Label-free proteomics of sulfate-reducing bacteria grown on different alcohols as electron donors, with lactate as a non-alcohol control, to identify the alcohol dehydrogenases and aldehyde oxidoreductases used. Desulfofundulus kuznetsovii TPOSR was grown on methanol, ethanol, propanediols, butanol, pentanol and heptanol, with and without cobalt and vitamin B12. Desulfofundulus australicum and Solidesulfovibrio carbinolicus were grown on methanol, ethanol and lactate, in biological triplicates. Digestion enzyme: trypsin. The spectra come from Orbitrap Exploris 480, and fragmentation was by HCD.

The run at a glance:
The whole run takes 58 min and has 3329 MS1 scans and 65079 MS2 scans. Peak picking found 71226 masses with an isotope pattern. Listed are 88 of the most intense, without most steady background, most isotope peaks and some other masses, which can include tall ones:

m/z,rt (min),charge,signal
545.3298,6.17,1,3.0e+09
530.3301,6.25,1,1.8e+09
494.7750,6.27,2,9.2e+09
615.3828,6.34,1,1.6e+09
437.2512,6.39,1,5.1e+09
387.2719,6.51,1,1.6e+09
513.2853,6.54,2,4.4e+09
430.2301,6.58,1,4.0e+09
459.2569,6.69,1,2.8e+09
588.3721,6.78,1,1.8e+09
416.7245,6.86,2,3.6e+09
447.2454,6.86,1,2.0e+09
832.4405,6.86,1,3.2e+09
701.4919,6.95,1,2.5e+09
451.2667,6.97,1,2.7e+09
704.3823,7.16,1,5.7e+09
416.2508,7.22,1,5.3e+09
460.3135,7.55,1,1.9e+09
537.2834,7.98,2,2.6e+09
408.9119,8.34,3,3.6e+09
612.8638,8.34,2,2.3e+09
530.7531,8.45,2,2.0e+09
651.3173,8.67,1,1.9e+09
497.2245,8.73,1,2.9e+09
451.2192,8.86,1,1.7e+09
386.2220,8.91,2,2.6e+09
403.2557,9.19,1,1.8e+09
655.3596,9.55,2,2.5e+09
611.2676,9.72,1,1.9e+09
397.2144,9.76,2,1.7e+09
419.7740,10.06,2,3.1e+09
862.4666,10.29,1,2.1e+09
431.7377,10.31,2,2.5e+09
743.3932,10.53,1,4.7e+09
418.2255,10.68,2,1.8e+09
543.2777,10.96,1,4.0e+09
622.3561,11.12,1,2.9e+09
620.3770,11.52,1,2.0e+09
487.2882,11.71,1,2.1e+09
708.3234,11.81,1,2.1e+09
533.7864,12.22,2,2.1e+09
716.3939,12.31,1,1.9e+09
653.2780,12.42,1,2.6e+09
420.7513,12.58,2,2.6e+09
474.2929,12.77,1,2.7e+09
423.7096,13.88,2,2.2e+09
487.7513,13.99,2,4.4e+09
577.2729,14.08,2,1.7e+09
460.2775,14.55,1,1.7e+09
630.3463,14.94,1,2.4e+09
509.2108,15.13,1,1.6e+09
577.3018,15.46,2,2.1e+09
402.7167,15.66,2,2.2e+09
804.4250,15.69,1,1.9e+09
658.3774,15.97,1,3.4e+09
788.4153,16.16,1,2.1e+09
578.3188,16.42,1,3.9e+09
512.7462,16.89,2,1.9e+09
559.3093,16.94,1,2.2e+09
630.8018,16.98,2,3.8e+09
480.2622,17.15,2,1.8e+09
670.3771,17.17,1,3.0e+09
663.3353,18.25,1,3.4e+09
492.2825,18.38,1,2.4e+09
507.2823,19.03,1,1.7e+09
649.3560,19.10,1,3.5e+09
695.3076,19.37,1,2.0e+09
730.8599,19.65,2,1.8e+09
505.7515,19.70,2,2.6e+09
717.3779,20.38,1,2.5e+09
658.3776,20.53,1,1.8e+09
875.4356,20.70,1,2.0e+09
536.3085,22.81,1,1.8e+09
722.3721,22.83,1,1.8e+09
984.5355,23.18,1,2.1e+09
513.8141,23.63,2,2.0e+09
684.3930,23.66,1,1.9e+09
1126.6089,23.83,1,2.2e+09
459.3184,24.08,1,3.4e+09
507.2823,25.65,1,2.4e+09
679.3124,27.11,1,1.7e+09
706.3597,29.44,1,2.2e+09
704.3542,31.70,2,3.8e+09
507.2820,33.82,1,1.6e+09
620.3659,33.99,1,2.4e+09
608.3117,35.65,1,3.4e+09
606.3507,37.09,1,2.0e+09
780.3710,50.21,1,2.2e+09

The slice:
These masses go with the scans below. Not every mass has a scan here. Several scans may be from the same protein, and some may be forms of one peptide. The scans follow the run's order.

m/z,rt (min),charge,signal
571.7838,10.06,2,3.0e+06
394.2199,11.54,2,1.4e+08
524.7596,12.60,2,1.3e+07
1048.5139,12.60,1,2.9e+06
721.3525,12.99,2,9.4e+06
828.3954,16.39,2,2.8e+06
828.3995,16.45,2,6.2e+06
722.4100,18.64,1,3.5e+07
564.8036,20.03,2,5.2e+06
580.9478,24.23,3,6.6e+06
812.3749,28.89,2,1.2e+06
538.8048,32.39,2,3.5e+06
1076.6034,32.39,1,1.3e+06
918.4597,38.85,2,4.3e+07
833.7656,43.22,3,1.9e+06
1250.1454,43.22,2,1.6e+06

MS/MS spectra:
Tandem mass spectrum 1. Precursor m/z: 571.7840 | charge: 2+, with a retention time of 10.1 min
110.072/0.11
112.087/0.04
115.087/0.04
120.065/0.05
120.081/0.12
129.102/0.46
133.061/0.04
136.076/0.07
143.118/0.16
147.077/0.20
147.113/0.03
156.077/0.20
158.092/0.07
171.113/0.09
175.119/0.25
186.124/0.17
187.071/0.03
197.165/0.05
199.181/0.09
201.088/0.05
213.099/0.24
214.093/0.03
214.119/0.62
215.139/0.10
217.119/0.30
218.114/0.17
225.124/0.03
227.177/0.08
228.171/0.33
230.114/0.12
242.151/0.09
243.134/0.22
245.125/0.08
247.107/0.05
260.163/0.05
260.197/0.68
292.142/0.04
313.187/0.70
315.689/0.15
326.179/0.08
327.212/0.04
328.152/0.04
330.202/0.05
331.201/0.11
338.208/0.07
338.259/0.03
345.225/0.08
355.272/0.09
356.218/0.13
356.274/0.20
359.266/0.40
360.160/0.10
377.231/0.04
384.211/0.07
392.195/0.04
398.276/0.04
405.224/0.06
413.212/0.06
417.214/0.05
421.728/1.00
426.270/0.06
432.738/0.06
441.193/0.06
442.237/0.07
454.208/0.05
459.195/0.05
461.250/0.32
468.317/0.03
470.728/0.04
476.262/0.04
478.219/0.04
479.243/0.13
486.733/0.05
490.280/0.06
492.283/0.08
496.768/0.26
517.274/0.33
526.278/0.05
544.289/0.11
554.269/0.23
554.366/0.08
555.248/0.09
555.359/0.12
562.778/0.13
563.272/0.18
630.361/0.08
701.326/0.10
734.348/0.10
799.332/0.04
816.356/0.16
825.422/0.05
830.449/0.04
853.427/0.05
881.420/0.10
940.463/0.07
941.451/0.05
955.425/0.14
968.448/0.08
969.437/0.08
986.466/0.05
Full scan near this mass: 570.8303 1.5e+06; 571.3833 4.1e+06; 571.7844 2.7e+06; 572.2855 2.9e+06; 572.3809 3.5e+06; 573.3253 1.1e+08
Annotation: 175.119: y1; 701.326: y5; 816.356: y6; 486.733: y7^2+; 171.113: b2; 327.212: b3; 442.237: b4; 734.348: b6; 881.420: b7; 968.448: b8; 158.092: y1-NH3; 245.125: y2-NH3; 392.195: y3-NH3; 554.269: y4-H2O; 555.248: y4-NH3; 799.332: y6-NH3; 955.425: y7-NH3; 478.219: y7-NH3^2+; 143.118: a2; 853.427: a7; 562.778: prec-H2O^2+; 563.272: prec-NH3^2+; 112.087: Imm-R-NH3; 120.081: Imm-F; 136.076: Imm-Y
Top hit: AVRDEYFSR - favoured
Protein: AAA-like domain-containing protein (SAMN02745218_01216, A0A1M4XYK0, Desulfofundulus australicus), if the peptide is right

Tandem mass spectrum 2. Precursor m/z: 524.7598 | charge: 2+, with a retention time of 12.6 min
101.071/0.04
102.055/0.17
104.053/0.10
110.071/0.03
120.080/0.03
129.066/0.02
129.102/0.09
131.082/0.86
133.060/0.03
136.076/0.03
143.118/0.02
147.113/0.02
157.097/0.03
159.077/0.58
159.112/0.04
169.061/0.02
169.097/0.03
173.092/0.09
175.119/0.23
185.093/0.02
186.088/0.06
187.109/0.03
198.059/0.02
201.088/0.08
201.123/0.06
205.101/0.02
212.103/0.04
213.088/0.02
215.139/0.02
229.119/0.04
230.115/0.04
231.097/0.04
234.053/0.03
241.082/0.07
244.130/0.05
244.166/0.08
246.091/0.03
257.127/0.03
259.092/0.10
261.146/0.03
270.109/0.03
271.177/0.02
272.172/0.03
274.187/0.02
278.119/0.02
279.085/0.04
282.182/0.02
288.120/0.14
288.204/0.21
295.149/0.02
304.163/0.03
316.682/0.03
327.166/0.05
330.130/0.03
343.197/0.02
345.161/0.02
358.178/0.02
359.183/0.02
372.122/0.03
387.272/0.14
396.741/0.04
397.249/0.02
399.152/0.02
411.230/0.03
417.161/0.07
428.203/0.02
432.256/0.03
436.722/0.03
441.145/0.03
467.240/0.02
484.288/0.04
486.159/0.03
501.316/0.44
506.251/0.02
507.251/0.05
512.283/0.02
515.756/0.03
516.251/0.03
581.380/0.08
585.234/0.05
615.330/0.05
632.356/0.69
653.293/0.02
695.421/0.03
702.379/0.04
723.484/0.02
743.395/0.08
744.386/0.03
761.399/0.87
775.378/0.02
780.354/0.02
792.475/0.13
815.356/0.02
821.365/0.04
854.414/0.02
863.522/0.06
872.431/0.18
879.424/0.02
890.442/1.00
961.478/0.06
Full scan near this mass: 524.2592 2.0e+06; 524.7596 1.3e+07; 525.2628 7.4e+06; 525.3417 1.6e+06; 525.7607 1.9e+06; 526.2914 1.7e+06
Annotation: 175.119: y1; 288.204: y2; 387.272: y3; 501.316: y4; 632.356: y5; 316.682: y5^2+; 761.399: y6; 890.442: y7; 961.478: y8; 159.077: b2; 288.120: b3; 417.161: b4; 271.177: y2-NH3; 484.288: y4-NH3; 615.330: y5-NH3; 743.395: y6-H2O; 872.431: y7-H2O; 436.722: y7-H2O^2+; 270.109: b3-H2O; 399.152: b4-H2O; 131.082: a2; 515.756: prec-H2O^2+; 516.251: prec-NH3^2+; 173.092: internal AE-CO; 201.088: internal AE; 231.097: internal EE-CO; 241.082: internal EE-H2O; 246.091: internal MN; 259.092: internal EE; 330.130: internal AEE; 345.161: internal MNV; 102.055: Imm-E; 104.053: Imm-M
Top hit: SAEEMNVIR - secure
Protein: Phosphoribosylaminoimidazole-succinocarboxamide synthase (purC, A0A1M6IVI9, Desulfofundulus thermosubterraneus)

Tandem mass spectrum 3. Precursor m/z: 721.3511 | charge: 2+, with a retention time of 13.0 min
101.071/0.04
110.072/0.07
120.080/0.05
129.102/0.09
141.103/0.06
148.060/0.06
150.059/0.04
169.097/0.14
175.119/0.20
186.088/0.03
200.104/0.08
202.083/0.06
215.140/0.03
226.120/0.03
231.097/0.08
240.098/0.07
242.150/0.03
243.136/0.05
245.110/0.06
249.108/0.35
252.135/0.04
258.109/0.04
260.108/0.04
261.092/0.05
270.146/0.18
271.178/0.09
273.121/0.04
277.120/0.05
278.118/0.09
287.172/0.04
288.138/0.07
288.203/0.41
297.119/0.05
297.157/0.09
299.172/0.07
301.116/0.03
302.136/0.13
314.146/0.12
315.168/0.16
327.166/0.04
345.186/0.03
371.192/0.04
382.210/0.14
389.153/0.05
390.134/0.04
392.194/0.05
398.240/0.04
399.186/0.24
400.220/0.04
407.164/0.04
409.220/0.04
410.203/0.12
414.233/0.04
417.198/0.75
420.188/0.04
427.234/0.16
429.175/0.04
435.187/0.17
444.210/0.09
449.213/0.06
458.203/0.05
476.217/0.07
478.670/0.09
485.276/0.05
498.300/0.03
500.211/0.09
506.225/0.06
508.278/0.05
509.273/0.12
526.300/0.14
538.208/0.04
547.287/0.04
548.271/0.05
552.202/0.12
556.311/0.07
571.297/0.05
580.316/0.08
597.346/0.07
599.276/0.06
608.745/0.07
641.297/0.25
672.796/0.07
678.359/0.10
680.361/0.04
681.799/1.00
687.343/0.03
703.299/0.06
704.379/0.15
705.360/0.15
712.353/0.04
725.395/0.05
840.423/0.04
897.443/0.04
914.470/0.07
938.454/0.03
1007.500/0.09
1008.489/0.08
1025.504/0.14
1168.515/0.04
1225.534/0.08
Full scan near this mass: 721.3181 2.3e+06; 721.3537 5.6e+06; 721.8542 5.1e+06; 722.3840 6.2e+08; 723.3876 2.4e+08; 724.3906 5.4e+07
Annotation: 148.060: y1; 249.108: y2; 417.198: y4; 200.104: b2; 314.146: b3; 427.234: b4; 526.300: b5; 725.395: b7; 840.423: b8; 897.443: b9; 1025.504: b10; 231.097: y2-H2O; 302.136: y3-H2O; 399.186: y4-H2O; 297.119: b3-NH3; 409.220: b4-H2O; 410.203: b4-NH3; 509.273: b5-NH3; 580.316: b6-NH3; 1007.500: b10-H2O; 101.071: a1; 252.135: internal PAT-H2O; 270.146: internal PAT; 297.157: internal QPA; 299.172: internal ANI; 301.116: internal QDG; 398.240: internal ANIV; 429.175: internal QDGQ
Top hit: QANIVAQDGQPATE - secure
Protein: Trigger factor (tig, A0A1M6IYP4, Desulfofundulus thermosubterraneus)

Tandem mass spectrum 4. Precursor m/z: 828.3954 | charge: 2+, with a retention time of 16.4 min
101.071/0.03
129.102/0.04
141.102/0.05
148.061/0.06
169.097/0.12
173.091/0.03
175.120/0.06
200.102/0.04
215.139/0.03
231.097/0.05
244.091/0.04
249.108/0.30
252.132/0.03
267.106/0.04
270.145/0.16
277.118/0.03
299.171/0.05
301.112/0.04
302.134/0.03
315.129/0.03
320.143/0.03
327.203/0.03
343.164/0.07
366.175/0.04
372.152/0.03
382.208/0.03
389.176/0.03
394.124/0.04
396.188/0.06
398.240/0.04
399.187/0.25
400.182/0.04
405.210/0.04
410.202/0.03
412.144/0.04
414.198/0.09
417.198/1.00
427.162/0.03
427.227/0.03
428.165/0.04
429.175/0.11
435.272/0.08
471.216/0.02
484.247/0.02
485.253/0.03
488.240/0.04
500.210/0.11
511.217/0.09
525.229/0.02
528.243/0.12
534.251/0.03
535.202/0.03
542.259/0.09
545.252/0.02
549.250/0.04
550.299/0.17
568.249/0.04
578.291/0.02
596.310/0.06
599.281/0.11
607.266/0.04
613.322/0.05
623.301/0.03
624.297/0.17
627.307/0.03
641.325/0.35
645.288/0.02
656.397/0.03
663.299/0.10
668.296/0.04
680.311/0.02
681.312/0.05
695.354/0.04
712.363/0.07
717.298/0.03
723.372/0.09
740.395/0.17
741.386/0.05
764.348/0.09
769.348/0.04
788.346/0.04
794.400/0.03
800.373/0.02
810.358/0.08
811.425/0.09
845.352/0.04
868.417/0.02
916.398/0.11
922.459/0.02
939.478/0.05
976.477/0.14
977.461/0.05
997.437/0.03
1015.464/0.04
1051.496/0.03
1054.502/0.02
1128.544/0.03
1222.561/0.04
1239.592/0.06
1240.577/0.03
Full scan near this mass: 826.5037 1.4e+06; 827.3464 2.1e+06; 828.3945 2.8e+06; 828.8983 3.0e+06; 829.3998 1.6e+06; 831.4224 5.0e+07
Relative to scan 3, the neutral mass is about 214.09 Da heavier. Recurring here: that scan's y1, y2 and y4. Moved by the same mass: that scan's b2 to 414.198 (b4 here), b3 to 528.243 (b5 here), b4 to 641.325 (b6 here), b5 to 740.395 (b7 here), b7 to 939.478 (b9 here).
Annotation: 148.061: y1; 249.108: y2; 320.143: y3; 417.198: y4; 545.252: y5; 717.298: y7; 845.352: y8; 916.398: y9; 1015.464: y10; 1128.544: y11; 343.164: b3; 414.198: b4; 528.243: b5; 641.325: b6; 740.395: b7; 811.425: b8; 939.478: b9; 1054.502: b10; 1239.592: b12; 231.097: y2-H2O; 302.134: y3-H2O; 399.187: y4-H2O; 396.188: b4-H2O; 511.217: b5-NH3; 624.297: b6-NH3; 723.372: b7-NH3; 794.400: b8-NH3; 922.459: b9-NH3; 1222.561: b12-NH3; 141.102: internal PA-CO; 169.097: internal PA; 173.091: internal AT; 200.102: internal QA; 244.091: internal DQ; 252.132: internal PAT-H2O; 270.145: internal PAT; 299.171: internal ANI; 301.112: internal QDG; 315.129: internal DQA; 327.203: internal NIV; 372.152: internal AQDG; 398.240: internal ANIV; 427.227: internal QANI; 429.175: internal DQAN; 101.071: Imm-Q
Top hit: VDQANIVAQDGQPATE - secure
Protein: Trigger factor (tig, A0A1M6IYP4, Desulfofundulus thermosubterraneus)

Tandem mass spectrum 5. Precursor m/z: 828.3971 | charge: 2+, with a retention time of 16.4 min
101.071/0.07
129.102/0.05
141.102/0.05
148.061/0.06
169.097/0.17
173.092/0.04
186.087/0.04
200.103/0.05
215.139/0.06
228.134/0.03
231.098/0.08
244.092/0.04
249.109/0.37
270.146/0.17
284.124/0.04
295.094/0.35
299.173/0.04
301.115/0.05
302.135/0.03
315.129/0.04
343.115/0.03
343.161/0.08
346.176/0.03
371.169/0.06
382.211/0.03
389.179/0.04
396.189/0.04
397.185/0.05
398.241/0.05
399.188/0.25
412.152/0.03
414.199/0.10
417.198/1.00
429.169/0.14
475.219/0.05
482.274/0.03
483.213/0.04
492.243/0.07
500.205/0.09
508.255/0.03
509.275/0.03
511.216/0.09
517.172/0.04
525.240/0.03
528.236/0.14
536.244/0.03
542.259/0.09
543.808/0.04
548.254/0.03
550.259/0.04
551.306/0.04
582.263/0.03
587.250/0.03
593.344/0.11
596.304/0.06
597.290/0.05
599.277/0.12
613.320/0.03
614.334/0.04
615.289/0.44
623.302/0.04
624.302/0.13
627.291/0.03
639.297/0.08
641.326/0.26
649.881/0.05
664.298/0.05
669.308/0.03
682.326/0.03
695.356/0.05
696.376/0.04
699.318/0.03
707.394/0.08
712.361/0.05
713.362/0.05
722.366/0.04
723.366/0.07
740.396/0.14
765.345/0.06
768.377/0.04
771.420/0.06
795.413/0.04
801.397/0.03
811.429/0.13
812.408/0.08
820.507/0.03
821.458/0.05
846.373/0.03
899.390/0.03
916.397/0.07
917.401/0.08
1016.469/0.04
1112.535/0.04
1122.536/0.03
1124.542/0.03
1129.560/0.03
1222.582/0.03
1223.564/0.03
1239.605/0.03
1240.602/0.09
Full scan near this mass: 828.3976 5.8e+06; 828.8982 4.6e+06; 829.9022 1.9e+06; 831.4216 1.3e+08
Same precursor as scan 4 and at about the same time. The peaks in common include that scan's b6, b7, b8, b12, y1, y2, y4 and y9.
Annotation: 148.061: y1; 249.109: y2; 417.198: y4; 916.397: y9; 343.161: b3; 414.199: b4; 528.236: b5; 641.326: b6; 740.396: b7; 811.429: b8; 1239.605: b12; 231.098: y2-H2O; 302.135: y3-H2O; 399.188: y4-H2O; 396.189: b4-H2O; 511.216: b5-NH3; 624.302: b6-NH3; 723.366: b7-NH3; 1222.582: b12-NH3; 270.146: internal PAT; 299.173: internal ANI; 301.115: internal QDG; 315.129: internal DQA; 398.241: internal ANIV; 101.071: Imm-Q; 917.401: y9 isotope
Top hit: VDQANIVAQDGQPATE - secure
Protein: Trigger factor (tig, A0A1M6IYP4, Desulfofundulus thermosubterraneus)

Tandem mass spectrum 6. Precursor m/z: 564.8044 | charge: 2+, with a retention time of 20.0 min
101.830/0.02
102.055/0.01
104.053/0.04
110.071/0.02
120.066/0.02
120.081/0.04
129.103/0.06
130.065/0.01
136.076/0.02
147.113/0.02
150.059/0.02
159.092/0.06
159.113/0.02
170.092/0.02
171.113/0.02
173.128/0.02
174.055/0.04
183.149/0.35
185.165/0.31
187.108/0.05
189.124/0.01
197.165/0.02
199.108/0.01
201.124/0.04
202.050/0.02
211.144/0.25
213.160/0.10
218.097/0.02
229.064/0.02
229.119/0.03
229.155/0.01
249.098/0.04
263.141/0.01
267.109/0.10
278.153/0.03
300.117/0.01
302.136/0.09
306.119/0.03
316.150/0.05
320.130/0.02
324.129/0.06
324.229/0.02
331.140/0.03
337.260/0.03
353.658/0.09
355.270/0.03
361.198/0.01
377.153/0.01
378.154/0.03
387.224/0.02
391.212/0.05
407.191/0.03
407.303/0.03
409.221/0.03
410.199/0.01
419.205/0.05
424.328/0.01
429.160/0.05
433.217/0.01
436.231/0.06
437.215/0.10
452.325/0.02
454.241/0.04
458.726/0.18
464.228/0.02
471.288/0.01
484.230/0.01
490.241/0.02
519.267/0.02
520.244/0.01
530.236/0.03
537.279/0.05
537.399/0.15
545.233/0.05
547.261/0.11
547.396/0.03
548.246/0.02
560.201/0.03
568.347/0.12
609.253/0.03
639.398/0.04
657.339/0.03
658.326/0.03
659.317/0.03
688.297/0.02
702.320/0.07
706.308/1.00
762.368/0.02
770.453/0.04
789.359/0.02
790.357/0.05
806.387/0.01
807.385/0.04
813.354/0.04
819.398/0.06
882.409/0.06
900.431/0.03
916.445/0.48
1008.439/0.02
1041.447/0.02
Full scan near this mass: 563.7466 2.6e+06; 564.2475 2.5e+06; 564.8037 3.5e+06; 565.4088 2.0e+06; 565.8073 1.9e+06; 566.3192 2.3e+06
Annotation: 147.113: y1; 278.153: y2; 609.253: y5; 706.308: y6; 353.658: y6^2+; 819.398: y7; 410.199: y7^2+; 916.445: y8; 458.726: y8^2+; 213.160: b2; 129.103: y1-H2O; 688.297: y6-H2O; 185.165: a2; 183.149: internal IP-CO; 211.144: internal IP; 300.117: internal PSD; 324.229: internal IPL; 429.160: internal PSDE; 560.201: internal PSDEM; 102.055: Imm-E; 104.053: Imm-M
Top hit: VIPLPSDEMK - secure
Protein: Ribonuclease Y (rny, A0A1M6B8V6, Desulfofundulus thermosubterraneus)

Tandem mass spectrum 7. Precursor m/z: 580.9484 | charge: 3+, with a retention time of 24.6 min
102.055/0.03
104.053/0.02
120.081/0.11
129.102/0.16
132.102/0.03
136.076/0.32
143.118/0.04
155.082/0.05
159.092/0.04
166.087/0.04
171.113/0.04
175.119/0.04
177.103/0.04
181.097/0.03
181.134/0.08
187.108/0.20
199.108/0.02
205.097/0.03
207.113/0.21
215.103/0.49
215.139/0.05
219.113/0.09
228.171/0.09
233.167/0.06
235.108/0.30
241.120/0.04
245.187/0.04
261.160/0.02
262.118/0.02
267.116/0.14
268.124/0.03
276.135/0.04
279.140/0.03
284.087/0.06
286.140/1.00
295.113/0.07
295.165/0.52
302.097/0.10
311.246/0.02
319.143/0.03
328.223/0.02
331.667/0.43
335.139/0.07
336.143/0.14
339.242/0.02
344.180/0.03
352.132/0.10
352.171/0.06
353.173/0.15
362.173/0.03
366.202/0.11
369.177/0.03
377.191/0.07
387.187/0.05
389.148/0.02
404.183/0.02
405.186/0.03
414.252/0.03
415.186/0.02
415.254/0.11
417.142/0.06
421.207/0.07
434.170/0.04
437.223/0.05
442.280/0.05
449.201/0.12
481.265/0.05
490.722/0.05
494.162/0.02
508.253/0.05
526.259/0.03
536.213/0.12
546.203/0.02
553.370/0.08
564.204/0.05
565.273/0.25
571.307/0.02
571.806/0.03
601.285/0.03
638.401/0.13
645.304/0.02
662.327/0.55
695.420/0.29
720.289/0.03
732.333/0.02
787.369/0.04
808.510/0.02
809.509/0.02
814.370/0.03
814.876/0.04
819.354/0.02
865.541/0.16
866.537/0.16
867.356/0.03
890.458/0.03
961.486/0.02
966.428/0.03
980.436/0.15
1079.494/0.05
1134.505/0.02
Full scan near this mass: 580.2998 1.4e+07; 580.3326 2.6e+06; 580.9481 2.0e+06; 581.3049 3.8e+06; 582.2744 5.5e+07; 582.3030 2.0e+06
Annotation: nothing assigned
Top hit: no confident match

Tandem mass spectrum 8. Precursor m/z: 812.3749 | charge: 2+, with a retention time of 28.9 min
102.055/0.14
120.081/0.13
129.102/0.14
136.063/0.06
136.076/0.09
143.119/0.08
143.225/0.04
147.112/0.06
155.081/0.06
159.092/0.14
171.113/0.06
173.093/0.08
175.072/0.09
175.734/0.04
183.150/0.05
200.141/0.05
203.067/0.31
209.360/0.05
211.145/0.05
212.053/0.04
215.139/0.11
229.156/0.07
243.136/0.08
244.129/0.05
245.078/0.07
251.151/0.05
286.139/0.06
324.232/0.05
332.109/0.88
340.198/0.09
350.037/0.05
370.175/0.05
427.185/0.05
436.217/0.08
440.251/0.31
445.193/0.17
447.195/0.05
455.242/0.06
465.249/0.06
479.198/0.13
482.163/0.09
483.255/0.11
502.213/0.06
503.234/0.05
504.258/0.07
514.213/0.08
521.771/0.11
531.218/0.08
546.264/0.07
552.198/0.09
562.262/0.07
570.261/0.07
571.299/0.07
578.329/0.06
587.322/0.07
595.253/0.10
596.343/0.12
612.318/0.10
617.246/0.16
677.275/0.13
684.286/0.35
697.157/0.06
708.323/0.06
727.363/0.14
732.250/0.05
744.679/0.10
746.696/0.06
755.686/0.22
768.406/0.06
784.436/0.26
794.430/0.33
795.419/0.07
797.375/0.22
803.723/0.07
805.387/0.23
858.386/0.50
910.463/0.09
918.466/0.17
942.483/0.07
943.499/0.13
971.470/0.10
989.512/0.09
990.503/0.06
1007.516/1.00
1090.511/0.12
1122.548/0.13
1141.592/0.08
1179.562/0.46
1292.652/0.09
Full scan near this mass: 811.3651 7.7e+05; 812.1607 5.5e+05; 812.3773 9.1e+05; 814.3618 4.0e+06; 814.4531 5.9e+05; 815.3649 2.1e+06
Annotation: 340.198: y3; 570.261: y5; 684.286: y6; 797.375: y7; 910.463: y8; 1007.516: y9; 504.258: y9^2+; 1122.548: y10; 1179.562: y11; 1292.652: y12; 203.067: b2; 332.109: b3; 445.193: b4; 502.213: b5; 617.246: b6; 989.512: y9-H2O; 990.503: y9-NH3; 427.185: b4-H2O; 175.072: a2; 286.139: internal LGD; 482.163: internal NDDH; 102.055: Imm-E
Top hit: SDELGDPLINDDHIA - probable
Protein: Phosphoribosylaminoimidazole-succinocarboxamide synthase (purC, A0A1M6IVI9, Desulfofundulus thermosubterraneus)

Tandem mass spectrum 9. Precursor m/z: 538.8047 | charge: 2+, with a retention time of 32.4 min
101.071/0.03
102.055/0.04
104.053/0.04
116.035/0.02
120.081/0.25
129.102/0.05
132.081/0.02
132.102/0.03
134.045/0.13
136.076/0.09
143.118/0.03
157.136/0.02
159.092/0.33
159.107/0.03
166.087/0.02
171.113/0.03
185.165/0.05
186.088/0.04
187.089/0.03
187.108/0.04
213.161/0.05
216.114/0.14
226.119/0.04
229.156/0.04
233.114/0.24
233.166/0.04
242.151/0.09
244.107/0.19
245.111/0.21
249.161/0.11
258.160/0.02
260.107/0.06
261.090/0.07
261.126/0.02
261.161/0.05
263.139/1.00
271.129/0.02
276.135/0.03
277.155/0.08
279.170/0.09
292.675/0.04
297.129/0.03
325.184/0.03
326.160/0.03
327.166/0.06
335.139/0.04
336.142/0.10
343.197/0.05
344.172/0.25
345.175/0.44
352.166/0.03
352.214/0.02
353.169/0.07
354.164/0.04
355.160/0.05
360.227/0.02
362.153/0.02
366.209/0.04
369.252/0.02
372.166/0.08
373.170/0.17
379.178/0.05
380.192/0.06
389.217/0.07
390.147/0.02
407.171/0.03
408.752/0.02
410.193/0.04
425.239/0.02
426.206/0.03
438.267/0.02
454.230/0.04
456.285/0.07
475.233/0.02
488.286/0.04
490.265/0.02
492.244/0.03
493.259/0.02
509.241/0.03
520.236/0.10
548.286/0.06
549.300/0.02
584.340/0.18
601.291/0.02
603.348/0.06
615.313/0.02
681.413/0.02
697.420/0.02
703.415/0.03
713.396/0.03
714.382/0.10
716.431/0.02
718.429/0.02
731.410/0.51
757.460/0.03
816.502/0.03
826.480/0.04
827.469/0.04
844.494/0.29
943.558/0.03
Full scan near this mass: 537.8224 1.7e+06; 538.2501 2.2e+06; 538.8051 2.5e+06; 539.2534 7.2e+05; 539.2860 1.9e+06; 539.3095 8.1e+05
Annotation: 134.045: y1; 233.114: y2; 493.259: y4; 343.197: b3; 456.285: b4; 584.340: b5; 292.675: b5^2+; 731.410: b6; 366.209: b6^2+; 844.494: b7; 943.558: b8; 116.035: y1-H2O; 226.119: b2-H2O; 325.184: b3-H2O; 438.267: b4-H2O; 713.396: b6-H2O; 714.382: b6-NH3; 826.480: b7-H2O; 827.469: b7-NH3; 703.415: a6; 816.502: a7; 360.227: internal FLV; 389.217: internal IQF; 488.286: internal VIQF; 101.071: Imm-Q; 120.081: Imm-F
Top hit: DKVIQFLVD - secure
Protein: Trigger factor (tig, A0A1M6IYP4, Desulfofundulus thermosubterraneus)

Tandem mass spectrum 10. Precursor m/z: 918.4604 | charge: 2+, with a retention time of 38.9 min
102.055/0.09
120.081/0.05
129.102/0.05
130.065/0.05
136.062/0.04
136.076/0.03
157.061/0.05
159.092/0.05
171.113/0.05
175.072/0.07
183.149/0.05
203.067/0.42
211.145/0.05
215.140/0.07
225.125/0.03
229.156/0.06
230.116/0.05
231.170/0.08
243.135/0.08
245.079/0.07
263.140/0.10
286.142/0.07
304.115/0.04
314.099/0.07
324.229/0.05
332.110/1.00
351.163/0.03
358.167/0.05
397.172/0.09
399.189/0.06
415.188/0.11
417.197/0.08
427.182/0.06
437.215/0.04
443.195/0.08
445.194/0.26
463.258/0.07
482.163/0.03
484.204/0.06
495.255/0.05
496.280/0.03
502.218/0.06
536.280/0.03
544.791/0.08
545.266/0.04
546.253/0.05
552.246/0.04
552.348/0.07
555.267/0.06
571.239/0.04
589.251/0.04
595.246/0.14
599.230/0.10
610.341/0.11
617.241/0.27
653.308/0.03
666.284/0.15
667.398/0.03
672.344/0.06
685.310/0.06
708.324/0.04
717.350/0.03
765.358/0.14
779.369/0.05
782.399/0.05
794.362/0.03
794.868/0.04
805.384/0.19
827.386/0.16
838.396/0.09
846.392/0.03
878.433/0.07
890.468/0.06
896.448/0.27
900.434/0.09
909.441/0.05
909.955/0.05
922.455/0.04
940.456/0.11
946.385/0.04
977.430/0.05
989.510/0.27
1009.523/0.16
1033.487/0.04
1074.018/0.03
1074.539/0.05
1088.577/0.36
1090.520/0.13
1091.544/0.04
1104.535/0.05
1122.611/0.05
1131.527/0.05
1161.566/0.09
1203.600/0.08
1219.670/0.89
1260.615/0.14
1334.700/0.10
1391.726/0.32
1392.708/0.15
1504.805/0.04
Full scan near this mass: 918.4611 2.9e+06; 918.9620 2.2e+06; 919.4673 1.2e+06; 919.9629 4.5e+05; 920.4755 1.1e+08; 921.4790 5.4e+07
Against scan 8, the neutral mass is about 212.17 Da heavier. Recurring here: scan 8's b2, b3, b4, b5 and b6. Moved by the same mass, divided by the ion's charge: scan 8's y6 to 896.448 (y8 here), y7 to 1009.523 (y9 here), y8 to 1122.611 (y10 here), y9 to 1219.670 (y11 here), y9^2+ to 610.341 (y11^2+ here).
Annotation: 231.170: y2; 552.348: y5; 782.399: y7; 896.448: y8; 1009.523: y9; 1122.611: y10; 1219.670: y11; 610.341: y11^2+; 1334.700: y12; 1391.726: y13; 1504.805: y14; 203.067: b2; 332.110: b3; 445.194: b4; 502.218: b5; 617.241: b6; 827.386: b8; 940.456: b9; 878.433: y8-H2O; 314.099: b3-H2O; 427.182: b4-H2O; 484.204: b5-H2O; 599.230: b6-H2O; 922.455: b9-H2O; 794.362: b15-H2O^2+; 794.868: b15-NH3^2+; 175.072: a2; 304.115: a3; 417.197: a4; 589.251: a6; 909.441: prec-H2O^2+; 909.955: prec-NH3^2+; 171.113: internal LG; 183.149: internal PL-CO; 211.145: internal PL; 215.140: internal EL-CO; 225.125: internal EL-H2O; 243.135: internal EL; 245.079: internal DE; 286.142: internal LGD; 324.229: internal PLI; 437.215: internal DHIA; 482.163: internal NDDH; 102.055: Imm-E
Top hit: SDELGDPLINDDHIAVL - secure
Protein: Phosphoribosylaminoimidazole-succinocarboxamide synthase (purC, A0A1M6IVI9, Desulfofundulus thermosubterraneus)

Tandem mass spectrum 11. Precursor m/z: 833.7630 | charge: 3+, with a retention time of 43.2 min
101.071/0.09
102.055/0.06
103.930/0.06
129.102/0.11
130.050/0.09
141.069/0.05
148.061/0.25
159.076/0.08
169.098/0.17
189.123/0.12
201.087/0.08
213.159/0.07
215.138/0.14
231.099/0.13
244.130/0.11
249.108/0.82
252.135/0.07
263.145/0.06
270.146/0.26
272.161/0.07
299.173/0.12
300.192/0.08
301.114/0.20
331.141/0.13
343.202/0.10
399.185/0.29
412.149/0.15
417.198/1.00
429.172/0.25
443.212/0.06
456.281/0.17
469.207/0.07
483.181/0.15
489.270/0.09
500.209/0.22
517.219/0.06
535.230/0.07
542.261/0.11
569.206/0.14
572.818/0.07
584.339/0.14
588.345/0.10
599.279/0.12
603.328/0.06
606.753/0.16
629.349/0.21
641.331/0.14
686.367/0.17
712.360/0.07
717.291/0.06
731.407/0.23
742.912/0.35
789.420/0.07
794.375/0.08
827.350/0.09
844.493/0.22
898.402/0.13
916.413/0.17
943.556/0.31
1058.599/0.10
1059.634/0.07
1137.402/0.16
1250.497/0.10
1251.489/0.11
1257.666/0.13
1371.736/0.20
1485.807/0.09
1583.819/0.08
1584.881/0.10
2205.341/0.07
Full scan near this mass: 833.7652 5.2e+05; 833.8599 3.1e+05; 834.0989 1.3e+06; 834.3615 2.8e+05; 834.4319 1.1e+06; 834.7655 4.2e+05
Compared with scan 5, this peptide measures about 843.49 Da heavier. Recurring here: that scan's y1, y2, y4 and y9. Shifted by that mass: scan 5's b4 to 1257.666 (b11 here), b5 to 1371.736 (b12 here).
Annotation: 148.061: y1; 249.108: y2; 417.198: y4; 916.413: y9; 244.130: b2; 343.202: b3; 456.281: b4; 584.339: b5; 731.407: b6; 844.493: b7; 943.556: b8; 1058.599: b9; 1257.666: b11; 629.349: b11^2+; 1371.736: b12; 686.367: b12^2+; 742.912: b13^2+; 130.050: y1-H2O; 231.099: y2-H2O; 399.185: y4-H2O; 827.350: y8-H2O; 898.402: y9-H2O; 169.098: internal PA; 213.159: internal VI; 252.135: internal PAT-H2O; 270.146: internal PAT; 299.173: internal ANI; 301.114: internal QDG; 429.172: internal DQAN; 101.071: Imm-Q; 102.055: Imm-E
Top hit: DKVIQFLVDQANIVAQDGQPATE - secure
Protein: Trigger factor (tig, A0A1M6IYP4, Desulfofundulus thermosubterraneus)

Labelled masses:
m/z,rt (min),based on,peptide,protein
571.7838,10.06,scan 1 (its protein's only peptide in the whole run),AVRDEYFSR (uncertain),"AAA-like domain-containing protein (A0A1M4XYK0), if the peptide is right (rests on one peptide)"
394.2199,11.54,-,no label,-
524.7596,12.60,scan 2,SAEEMNVIR,purC
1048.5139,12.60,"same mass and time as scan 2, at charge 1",SAEEMNVIR,purC
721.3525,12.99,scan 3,QANIVAQDGQPATE,tig
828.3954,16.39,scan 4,VDQANIVAQDGQPATE,tig
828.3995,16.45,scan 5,VDQANIVAQDGQPATE,tig
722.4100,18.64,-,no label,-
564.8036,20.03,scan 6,VIPLPSDEMK,rny
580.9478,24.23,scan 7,no label,-
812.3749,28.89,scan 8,SDELGDPLINDDHIA,purC
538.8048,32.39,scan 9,DKVIQFLVD,tig
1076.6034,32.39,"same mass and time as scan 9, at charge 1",DKVIQFLVD,tig
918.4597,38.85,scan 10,SDELGDPLINDDHIAVL,purC
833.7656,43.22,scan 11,DKVIQFLVDQANIVAQDGQPATE,tig
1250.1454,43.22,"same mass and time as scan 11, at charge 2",DKVIQFLVDQANIVAQDGQPATE,tig

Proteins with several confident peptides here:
- Scans 2, 8 and 10: 3 peptides of Phosphoribosylaminoimidazole-succinocarboxamide synthase (purC, A0A1M6IVI9, Desulfofundulus thermosubterraneus). These scans cover residues 124-140 and 144-152 of its 234 residues.
- Scans 3, 4, 5, 9 and 11: 4 peptides of Trigger factor (tig, A0A1M6IYP4, Desulfofundulus thermosubterraneus). These scans cover residues 416-438 of its 438 residues.